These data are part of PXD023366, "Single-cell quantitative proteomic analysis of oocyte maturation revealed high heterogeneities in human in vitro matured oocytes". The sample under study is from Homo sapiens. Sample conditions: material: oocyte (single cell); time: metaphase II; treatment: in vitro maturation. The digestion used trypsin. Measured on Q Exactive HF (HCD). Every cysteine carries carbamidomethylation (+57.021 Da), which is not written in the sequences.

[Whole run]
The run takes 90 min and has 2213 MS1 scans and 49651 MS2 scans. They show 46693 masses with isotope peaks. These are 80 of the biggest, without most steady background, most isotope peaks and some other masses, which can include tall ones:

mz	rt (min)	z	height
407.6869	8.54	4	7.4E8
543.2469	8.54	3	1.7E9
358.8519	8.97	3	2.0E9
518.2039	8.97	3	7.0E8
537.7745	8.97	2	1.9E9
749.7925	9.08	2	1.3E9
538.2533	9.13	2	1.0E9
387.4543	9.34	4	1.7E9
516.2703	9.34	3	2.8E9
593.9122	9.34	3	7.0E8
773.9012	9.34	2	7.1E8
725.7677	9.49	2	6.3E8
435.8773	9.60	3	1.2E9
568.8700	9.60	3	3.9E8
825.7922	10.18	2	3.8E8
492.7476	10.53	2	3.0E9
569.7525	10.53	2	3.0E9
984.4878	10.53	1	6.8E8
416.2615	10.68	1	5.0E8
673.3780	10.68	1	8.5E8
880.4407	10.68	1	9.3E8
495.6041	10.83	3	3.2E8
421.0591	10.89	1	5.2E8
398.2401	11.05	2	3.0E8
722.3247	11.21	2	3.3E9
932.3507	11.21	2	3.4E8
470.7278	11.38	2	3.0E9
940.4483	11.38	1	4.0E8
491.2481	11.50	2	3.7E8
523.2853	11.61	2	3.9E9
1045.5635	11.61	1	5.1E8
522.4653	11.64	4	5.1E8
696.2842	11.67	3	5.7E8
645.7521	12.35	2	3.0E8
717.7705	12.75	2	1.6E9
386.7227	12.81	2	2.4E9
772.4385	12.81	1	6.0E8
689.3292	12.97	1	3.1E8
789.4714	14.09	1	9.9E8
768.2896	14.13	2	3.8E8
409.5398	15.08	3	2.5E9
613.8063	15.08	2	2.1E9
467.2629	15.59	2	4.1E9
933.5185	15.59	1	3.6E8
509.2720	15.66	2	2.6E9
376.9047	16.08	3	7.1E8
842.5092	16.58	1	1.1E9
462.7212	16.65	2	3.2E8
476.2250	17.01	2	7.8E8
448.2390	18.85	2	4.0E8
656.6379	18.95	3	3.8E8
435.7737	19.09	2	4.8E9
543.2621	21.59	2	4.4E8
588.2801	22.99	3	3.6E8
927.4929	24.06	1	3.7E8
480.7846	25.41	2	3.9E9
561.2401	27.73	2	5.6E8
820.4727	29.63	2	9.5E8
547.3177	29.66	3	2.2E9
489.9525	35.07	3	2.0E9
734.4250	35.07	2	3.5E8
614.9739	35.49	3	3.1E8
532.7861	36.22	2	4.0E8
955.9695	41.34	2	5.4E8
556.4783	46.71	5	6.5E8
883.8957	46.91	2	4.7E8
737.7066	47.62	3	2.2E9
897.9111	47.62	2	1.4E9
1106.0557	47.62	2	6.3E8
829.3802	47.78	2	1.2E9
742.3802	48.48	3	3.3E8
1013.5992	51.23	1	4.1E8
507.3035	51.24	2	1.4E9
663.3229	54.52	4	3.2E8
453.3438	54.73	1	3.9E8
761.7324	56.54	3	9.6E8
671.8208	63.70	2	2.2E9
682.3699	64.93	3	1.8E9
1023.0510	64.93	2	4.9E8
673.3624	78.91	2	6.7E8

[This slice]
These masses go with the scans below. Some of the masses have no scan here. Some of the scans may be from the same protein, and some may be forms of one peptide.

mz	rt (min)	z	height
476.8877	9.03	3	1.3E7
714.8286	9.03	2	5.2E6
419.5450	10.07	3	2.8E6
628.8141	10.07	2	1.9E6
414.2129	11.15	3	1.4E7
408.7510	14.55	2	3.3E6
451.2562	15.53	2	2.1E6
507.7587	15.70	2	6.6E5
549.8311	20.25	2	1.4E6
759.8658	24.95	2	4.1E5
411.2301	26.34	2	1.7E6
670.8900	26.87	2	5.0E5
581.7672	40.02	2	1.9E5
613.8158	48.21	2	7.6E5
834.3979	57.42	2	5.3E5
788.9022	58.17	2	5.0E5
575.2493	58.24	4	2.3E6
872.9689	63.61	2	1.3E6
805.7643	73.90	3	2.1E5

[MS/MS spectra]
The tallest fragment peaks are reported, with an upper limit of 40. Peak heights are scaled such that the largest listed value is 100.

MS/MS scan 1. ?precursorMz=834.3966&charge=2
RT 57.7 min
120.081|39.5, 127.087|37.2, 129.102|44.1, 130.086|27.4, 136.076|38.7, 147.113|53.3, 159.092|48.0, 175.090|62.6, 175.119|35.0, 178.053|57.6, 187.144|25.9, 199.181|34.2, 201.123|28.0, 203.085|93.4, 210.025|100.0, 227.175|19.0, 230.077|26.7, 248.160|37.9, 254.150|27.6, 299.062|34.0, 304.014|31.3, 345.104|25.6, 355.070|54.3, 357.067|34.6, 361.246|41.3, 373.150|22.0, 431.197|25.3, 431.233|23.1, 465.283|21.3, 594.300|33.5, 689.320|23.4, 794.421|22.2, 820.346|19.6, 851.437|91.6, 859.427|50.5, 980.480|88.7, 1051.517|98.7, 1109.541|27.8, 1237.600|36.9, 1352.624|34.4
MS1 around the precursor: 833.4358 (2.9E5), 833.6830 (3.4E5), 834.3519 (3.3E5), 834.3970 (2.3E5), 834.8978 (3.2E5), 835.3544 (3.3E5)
Best hit: AMLDWAEGSLYQQR
Assignment confidence: confident, 99%
Alternative assignments: none close
Peak identities:
ion	m/z
Imm-Y	136.076
Imm-W	159.092
a2	175.090
y1	175.119
int(SL)	201.123
b2	203.085
int(DWA)	373.150
b4	431.197
y3	431.233
y4	594.300
y6	794.421
y7	851.437
y8	980.480
y9	1051.517
y10	1237.600
y11	1352.624

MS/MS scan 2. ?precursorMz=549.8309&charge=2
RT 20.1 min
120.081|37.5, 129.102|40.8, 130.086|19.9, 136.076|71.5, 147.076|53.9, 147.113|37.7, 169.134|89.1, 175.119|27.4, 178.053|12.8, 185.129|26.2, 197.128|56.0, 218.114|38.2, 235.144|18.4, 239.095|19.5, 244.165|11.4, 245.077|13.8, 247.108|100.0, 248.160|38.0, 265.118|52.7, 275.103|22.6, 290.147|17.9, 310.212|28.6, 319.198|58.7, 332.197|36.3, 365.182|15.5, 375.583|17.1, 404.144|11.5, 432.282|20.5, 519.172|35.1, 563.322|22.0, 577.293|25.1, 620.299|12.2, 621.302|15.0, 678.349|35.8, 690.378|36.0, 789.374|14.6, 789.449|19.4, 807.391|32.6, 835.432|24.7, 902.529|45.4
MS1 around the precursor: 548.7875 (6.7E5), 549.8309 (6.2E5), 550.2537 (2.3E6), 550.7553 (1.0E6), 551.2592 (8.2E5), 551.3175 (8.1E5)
Best hit: PVLVLSQNTK
Assignment confidence: confident, 99%
Alternative assignments: none close
Peak identities:
ion	m/z
y1-H2O	129.102
y1-NH3	130.086
y1	147.113
a2	169.134
b2	197.128
y2	248.160
b3	310.212
y5	577.293
y6	690.378
y7	789.449
y8	902.529

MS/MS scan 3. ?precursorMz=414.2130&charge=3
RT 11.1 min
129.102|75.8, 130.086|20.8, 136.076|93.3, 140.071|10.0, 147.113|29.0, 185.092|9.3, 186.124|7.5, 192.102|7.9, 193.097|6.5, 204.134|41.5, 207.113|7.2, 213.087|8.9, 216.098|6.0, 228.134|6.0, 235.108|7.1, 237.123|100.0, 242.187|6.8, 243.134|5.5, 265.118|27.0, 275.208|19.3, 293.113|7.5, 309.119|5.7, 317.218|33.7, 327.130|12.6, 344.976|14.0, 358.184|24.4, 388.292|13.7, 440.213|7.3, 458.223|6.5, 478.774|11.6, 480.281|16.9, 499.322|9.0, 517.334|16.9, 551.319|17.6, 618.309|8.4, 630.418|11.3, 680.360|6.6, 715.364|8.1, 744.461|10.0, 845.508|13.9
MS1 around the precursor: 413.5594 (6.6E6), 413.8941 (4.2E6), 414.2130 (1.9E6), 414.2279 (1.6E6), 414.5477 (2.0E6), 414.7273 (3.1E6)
Best hit: MKETAEAYLGK
Assignment confidence: confident, 99%
Alternative assignments: none close
Peak identities:
ion	m/z
y1-H2O	129.102
y1-NH3	130.086
Imm-Y	136.076
y1	147.113
y2-H2O	186.124
y2	204.134
y3	317.218
y4	480.281
y5	551.319
y6	680.360
Probable second peptide in the scan: TYETNLEIKK/3 at m/z 413.56, with b2 265.118, y2 275.208, y3 388.292, y4 517.334, y5 630.418, y6 744.461, y7 845.508

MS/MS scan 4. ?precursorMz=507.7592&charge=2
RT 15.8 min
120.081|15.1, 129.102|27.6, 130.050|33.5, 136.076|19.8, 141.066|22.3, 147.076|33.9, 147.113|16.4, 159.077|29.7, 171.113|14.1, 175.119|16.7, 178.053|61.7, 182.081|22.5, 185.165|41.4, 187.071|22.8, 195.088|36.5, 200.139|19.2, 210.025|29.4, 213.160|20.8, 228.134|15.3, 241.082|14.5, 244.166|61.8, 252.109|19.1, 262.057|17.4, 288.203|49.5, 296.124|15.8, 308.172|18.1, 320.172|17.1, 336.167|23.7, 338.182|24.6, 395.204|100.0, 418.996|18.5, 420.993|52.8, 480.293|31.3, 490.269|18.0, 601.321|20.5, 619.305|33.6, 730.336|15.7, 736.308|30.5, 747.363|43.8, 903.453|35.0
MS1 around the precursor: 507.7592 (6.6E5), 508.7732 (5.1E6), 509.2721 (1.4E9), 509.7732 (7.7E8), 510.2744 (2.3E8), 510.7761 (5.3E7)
Best hit: GENIEDIPK
Assignment confidence: probable, 90%
Alternative assignments: none close
Peak identities:
ion	m/z
y1-H2O	129.102
y1	147.113
a2	159.077
b2	187.071
y2	244.166
y5	601.321

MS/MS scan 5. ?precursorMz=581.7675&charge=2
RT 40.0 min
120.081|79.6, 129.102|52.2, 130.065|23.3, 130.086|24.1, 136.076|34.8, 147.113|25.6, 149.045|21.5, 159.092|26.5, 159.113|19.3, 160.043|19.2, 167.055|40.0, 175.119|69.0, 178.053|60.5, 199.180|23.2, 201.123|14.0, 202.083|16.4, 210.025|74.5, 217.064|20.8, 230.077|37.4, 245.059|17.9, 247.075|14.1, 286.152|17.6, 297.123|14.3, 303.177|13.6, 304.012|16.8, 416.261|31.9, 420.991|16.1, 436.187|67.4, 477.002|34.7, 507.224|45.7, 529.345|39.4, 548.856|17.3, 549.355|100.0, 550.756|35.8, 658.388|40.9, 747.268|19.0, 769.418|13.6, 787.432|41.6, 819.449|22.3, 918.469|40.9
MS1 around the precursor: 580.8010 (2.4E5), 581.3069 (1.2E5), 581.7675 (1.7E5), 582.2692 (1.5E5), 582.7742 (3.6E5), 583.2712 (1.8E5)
Best hit: M[Oxidation]D[Dehydrated]MEEIIQR
Assignment confidence: probable, 90%
Alternative assignments: none close
Peak identities:
ion	m/z
y1	175.119
a2	217.064
b2	245.059
y2-NH3	286.152
y2	303.177
y3	416.261
y4	529.345
y5	658.388
b6	747.268
y6-H2O	769.418
y6	787.432
y7	918.469

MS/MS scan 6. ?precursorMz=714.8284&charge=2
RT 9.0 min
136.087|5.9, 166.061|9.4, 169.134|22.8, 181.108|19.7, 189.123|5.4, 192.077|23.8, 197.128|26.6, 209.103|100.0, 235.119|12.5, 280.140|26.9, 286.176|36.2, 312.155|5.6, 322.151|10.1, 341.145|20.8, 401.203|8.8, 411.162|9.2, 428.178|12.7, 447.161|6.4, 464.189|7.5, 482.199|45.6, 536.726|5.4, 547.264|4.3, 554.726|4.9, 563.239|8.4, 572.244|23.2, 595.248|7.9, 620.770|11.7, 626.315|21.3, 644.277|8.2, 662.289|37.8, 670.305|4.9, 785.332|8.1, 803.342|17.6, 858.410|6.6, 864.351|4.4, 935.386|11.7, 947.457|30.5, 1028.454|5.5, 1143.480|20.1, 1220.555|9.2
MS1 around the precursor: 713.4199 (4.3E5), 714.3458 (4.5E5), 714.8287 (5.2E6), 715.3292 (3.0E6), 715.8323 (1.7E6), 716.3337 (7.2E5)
Best hit: AHASDPHSPQDPVA
Assignment confidence: confident, 99%
Alternative assignments: none close
Peak identities:
ion	m/z
int(PV-CO)	169.134
a2	181.108
y2	189.123
int(PV)	197.128
b2	209.103
int(PH)	235.119
b3	280.140
y3	286.176
int(DPV)	312.155
int(PHS)	322.151
int(PQD)	341.145
y4	401.203
int(HASD)	411.162
int(SPQD)	428.178
b5-H2O	464.189
b5	482.199
int(PHSPQ)	547.264
b11-H2O^2+	563.239
b11^2+	572.244
b12^2+	620.770
y6	626.315
int(PHSPQD)	662.289
b13^2+	670.305
b8-H2O	785.332
b8	803.342
y9	947.457
b10	1028.454
b11	1143.480
y12	1220.555

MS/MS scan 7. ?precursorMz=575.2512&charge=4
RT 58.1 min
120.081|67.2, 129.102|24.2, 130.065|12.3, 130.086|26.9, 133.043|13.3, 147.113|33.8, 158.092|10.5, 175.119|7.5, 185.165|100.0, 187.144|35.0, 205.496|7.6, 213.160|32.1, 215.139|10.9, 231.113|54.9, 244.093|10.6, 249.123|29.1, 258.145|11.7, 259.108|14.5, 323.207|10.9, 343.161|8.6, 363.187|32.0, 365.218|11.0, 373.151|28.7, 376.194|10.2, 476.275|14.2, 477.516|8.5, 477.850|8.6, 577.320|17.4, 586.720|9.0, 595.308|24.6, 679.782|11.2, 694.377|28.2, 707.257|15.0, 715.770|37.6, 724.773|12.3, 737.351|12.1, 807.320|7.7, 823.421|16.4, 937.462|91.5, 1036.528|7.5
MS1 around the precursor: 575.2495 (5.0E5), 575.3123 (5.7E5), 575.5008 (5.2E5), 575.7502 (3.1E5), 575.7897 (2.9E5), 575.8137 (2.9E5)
Best hit: EFNAETFTFHADICTLSEK with a potassium ion in place of a proton (+37.956 Da) (unlocalised)
Assignment confidence: possible, 40%
Alternative assignments: none close
Peak identities:
ion	m/z
Imm-F	120.081
y1-H2O	129.102
y1-NH3	130.086
Imm-C(cam)	133.043
y1	147.113
a2	249.123
y2-H2O	258.145
b2-H2O	259.108
y3	363.187
b3-H2O	373.151
y4	476.275
y5	577.320
b12-H2O^2+	715.770
b12^2+	724.773
y6	737.351

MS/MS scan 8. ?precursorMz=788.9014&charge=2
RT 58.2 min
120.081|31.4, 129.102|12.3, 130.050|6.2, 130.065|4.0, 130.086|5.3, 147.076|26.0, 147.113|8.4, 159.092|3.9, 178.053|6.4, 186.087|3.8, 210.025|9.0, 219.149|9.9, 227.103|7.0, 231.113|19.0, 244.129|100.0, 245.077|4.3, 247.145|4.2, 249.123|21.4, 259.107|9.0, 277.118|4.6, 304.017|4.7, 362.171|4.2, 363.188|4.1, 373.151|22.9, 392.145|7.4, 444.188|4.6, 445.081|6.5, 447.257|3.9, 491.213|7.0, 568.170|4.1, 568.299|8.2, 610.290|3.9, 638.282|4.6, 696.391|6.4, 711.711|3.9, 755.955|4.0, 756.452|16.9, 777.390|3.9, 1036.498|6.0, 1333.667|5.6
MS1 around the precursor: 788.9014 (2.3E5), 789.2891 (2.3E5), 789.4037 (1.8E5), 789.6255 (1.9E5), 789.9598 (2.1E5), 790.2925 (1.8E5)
Best hit: VFDEFKPLVEEPQ
Assignment confidence: confident, 99%
Alternative assignments: none close
Peak identities:
ion	m/z
Imm-F	120.081
y1-NH3	130.050
y1	147.076
a2	219.149
y2-NH3	227.103
y2	244.129
int(DE)	245.077
b2	247.145
int(EF-CO)	249.123
int(EF-H2O)	259.107
int(EF)	277.118
b3	362.171
int(FDE)	392.145
b4	491.213
int(PLVEE)	568.299
a5	610.290
b5	638.282
b11	1333.667

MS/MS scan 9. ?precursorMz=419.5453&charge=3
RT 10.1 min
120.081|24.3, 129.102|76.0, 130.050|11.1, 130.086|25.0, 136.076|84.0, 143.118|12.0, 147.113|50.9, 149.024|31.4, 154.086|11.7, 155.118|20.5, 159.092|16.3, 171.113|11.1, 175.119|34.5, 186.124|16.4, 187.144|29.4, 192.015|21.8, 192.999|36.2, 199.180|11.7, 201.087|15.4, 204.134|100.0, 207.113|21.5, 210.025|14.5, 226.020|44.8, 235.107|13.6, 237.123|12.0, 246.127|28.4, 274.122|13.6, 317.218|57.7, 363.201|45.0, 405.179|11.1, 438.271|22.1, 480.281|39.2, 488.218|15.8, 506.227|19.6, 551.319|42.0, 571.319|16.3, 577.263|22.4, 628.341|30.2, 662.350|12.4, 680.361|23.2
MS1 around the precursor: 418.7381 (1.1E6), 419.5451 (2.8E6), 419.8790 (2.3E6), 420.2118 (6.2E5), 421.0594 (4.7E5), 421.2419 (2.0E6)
Relative to scan 3, this peptide measures about 16.00 Da heavier. The peaks in common include scan 3's y1, y2, y3, y4, y5 and y6.
Best hit: M[Oxidation]KETAEAYLGK
Assignment confidence: confident, 99%
Alternative assignments: none close
Peak identities:
ion	m/z
y1-H2O	129.102
y1-NH3	130.086
Imm-Y	136.076
int(LG-CO)	143.118
y1	147.113
int(LG)	171.113
y2-H2O	186.124
int(AE)	201.087
y2	204.134
int(AY-CO)	207.113
int(AY)	235.107
y3	317.218
b3	405.179
y4	480.281
b4-H2O	488.218
b4	506.227
y5	551.319
b5	577.263
y6-H2O	662.350
y6	680.361

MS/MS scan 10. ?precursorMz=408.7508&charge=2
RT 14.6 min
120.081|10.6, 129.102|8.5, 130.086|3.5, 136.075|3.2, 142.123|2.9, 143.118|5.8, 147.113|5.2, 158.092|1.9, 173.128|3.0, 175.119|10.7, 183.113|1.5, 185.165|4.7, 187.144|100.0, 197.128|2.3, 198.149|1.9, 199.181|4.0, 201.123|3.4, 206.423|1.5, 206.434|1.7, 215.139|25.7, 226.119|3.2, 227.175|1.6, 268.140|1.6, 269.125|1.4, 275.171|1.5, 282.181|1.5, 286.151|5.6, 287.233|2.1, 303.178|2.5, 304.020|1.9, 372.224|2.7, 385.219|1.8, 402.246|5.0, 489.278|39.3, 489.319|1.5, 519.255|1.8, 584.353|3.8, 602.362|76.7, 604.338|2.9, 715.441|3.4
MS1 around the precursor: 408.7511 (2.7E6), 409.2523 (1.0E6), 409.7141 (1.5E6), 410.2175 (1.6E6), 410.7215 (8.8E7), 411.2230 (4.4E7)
Best hit: TLLSVQR
Assignment confidence: confident, 99%
Alternative assignments: none close
Peak identities:
ion	m/z
y1-NH3	158.092
int(LS-CO)	173.128
y1	175.119
int(LS-H2O)	183.113
a2	187.144
b2-H2O	197.128
int(LL-CO)	199.181
int(LS)	201.123
b2	215.139
int(LL)	227.175
y2-NH3	286.151
y2	303.178
y3-NH3	385.219
y3	402.246
y4	489.278
y5-H2O	584.353
y5	602.362
y6	715.441

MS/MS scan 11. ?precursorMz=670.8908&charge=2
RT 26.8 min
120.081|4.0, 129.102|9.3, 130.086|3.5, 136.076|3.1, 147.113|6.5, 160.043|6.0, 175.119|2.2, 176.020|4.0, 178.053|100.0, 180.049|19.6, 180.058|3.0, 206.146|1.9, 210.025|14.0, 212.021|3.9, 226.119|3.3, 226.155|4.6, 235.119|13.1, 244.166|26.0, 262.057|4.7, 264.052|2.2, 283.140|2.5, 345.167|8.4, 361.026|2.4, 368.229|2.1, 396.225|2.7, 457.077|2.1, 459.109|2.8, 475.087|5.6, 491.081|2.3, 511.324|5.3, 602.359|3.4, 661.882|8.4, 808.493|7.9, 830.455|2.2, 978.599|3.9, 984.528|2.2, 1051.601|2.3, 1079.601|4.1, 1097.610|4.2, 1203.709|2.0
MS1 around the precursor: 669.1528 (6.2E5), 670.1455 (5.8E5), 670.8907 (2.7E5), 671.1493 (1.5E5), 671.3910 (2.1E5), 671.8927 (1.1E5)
Best hit: HPQGLPLSPGLPK
Assignment confidence: confident, 99%
Alternative assignments: none close
Peak identities:
ion	m/z
y1-H2O	129.102
y1-NH3	130.086
y1	147.113
y2-H2O	226.155
b2	235.119
y2	244.166
int(PQG)	283.140
b3-H2O	345.167
int(PQGL)	396.225
y5	511.324
y12^2+	602.359
parent-H2O^2+	661.882
y8	808.493
b8	830.455
y10	978.599
b10	984.528
b11-H2O	1079.601
b11	1097.610
y12	1203.709

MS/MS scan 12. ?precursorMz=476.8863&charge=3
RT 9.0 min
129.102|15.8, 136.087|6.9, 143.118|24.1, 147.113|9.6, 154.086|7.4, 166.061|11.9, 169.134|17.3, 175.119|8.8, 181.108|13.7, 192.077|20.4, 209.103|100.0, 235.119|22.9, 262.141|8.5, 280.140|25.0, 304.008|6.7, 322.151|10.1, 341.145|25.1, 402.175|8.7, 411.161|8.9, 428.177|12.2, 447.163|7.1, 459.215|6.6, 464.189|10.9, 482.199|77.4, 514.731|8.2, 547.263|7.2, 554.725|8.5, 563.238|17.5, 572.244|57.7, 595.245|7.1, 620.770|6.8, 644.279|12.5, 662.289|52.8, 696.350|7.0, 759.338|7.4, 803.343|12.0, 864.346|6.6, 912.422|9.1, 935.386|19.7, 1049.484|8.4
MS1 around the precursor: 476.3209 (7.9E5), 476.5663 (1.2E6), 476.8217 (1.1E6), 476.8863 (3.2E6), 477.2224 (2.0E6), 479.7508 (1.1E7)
Same neutral mass as scan 6, in a different charge state and at about the same time. Shared peaks include that scan's b2, b3, b5, b8, b11^2+ and b12^2+.
Best hit: AHASDPHSPQDPVA
Assignment confidence: probable, 90%
Alternative assignments: none close
Peak identities:
ion	m/z
a2	181.108
b2	209.103
int(PH)	235.119
b3	280.140
int(PHS)	322.151
int(PQD)	341.145
b8^2+	402.175
int(HASD)	411.161
int(SPQD)	428.177
b5-H2O	464.189
b5	482.199
b10^2+	514.731
int(PHSPQ)	547.263
b11-H2O^2+	563.238
b11^2+	572.244
b12^2+	620.770
int(PHSPQD)	662.289
b8	803.343

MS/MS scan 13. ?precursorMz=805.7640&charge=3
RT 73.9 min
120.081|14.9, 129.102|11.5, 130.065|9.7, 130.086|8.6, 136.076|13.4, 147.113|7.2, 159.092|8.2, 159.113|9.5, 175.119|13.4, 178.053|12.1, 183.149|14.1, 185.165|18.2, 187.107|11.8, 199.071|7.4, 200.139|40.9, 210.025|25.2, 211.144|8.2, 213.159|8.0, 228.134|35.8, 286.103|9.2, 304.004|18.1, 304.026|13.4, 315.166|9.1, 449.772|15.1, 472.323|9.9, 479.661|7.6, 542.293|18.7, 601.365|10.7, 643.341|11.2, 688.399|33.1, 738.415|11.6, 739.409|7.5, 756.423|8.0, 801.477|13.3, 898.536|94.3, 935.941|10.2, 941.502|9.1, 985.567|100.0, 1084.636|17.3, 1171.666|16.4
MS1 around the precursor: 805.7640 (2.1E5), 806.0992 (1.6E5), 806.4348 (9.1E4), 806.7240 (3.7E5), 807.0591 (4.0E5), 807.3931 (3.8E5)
Best hit: NLSNLTINASSESVSPLSEALLR
Assignment confidence: confident, 99%
Alternative assignments: none close
Peak identities:
ion	m/z
int(SV-CO)	159.113
y1	175.119
int(PL-CO)	183.149
int(SV)	187.107
a2	200.139
int(PL)	211.144
b2	228.134
b3	315.166
y8^2+	449.772
y4	472.323
b5	542.293
y5	601.365
b6	643.341
y6	688.399
b7-H2O	738.415
b7	756.423
y7	801.477
y8	898.536
b9	941.502
y9	985.567
y10	1084.636
y11	1171.666

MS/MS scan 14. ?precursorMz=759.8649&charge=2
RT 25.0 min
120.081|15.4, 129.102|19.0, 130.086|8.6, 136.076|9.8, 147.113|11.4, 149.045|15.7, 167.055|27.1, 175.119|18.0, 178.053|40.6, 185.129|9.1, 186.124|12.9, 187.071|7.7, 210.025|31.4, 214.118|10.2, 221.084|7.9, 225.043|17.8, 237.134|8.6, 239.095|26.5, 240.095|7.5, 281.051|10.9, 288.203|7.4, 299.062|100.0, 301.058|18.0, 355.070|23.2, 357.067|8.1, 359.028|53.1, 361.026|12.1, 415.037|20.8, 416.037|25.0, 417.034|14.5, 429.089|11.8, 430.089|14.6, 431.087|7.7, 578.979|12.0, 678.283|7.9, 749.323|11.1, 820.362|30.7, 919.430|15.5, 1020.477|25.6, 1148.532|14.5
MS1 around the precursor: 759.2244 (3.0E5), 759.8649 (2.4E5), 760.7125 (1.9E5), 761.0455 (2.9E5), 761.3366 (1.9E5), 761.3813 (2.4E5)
Best hit: LAGEGATVAACDLDR
Assignment confidence: confident, 99%
Alternative assignments: none close
Peak identities:
ion	m/z
y1	175.119
b2	185.129
y5	678.283
y6	749.323
y7	820.362
y8	919.430
y9	1020.477
y11	1148.532

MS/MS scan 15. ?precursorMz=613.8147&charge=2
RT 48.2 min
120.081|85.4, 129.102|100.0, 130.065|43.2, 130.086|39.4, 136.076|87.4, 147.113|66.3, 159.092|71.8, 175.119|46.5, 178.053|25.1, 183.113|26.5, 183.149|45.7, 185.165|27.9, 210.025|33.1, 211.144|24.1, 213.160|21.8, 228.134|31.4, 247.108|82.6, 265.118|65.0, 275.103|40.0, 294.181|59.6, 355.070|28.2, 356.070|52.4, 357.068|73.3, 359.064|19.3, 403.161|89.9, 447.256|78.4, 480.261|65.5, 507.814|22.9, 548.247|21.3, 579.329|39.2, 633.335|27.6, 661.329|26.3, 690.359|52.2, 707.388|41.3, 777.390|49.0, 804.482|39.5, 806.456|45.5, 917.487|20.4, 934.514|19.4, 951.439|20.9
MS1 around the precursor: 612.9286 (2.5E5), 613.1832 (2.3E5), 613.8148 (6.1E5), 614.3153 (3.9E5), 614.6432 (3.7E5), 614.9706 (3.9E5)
Best hit: EYQVQVWFK
Assignment confidence: confident, 99%
Alternative assignments: none close
Peak identities:
ion	m/z
Imm-F	120.081
y1-H2O	129.102
y1-NH3	130.086
Imm-Y	136.076
y1	147.113
Imm-W	159.092
int(QV)	228.134
a2	265.118
b2-H2O	275.103
y2	294.181
b3-H2O	403.161
y3	480.261
y4	579.329
y5-NH3	690.359
y5	707.388
y6	806.456
y7-NH3	917.487
y7	934.514

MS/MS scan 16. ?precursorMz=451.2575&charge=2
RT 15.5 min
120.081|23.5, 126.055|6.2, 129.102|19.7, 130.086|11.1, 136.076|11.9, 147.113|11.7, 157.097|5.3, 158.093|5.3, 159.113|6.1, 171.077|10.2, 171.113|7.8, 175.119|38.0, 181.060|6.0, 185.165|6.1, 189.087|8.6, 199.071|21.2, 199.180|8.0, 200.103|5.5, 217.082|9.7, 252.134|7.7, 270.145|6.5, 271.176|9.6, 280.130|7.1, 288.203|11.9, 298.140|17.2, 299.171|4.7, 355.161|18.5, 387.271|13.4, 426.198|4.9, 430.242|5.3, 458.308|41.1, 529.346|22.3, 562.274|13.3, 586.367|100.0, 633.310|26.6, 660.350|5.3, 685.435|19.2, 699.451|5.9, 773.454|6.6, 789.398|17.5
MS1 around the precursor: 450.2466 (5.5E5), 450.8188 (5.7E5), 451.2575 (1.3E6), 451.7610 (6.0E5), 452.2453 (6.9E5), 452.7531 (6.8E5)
Best hit: ESVGAAVLR
Assignment confidence: confident, 99%
Alternative assignments: none close
Peak identities:
ion	m/z
int(VG-CO)	129.102
int(VG)	157.097
y1-NH3	158.093
int(AV)	171.113
y1	175.119
a2	189.087
b2-H2O	199.071
int(GAA)	200.103
b2	217.082
y2-NH3	271.176
y2	288.203
b3-H2O	298.140
int(VGAA)	299.171
b4-H2O	355.161
y3	387.271
b5-H2O	426.198
y4	458.308
y5	529.346
y6	586.367
y7	685.435

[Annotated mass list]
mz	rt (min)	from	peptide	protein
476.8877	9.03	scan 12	AHASDPHSPQDPVA	OOEP
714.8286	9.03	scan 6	AHASDPHSPQDPVA	OOEP
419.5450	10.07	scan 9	M[Oxidation]KETAEAYLGK	HSPA5
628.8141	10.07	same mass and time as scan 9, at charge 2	M[Oxidation]KETAEAYLGK	HSPA5
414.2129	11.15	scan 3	MKETAEAYLGK	HSPA5
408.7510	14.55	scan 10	TLLSVQR	DPPA3
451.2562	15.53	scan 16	ESVGAAVLR	DPPA3
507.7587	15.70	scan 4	GENIEDIPK	CCDC25
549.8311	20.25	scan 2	PVLVLSQNTK	CCT3
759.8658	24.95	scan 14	LAGEGATVAACDLDR	HSD17B8
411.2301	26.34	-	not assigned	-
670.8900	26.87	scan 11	HPQGLPLSPGLPK	TPRXL
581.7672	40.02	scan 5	M[Oxidation]D[Dehydrated]MEEIIQR	PAIP1
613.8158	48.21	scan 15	EYQVQVWFK	TPRXL
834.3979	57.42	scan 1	AMLDWAEGSLYQQR	NLRP14
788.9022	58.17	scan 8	VFDEFKPLVEEPQ	ALB
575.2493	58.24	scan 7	EFNAETFTFHADICTLSEK plus a potassium ion in place of a proton (+37.956 Da), site not determined (only a guess)	ALB, if the peptide is right
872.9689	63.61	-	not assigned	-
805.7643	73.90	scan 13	NLSNLTINASSESVSPLSEALLR	DPPA3

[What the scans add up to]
- Scans 10, 13 and 16: 3 peptides of Developmental pluripotency-associated protein 3 (DPPA3, Q6W0C5). These scans cover residues 40-62, 64-72 and 87-93 of its 159 residues.
- Scans 11 and 15: 2 peptides of Tetra-peptide repeat homeobox-like protein (TPRXL, Q17RH7). These scans cover residues 6-18 and 61-69 of its 139 residues.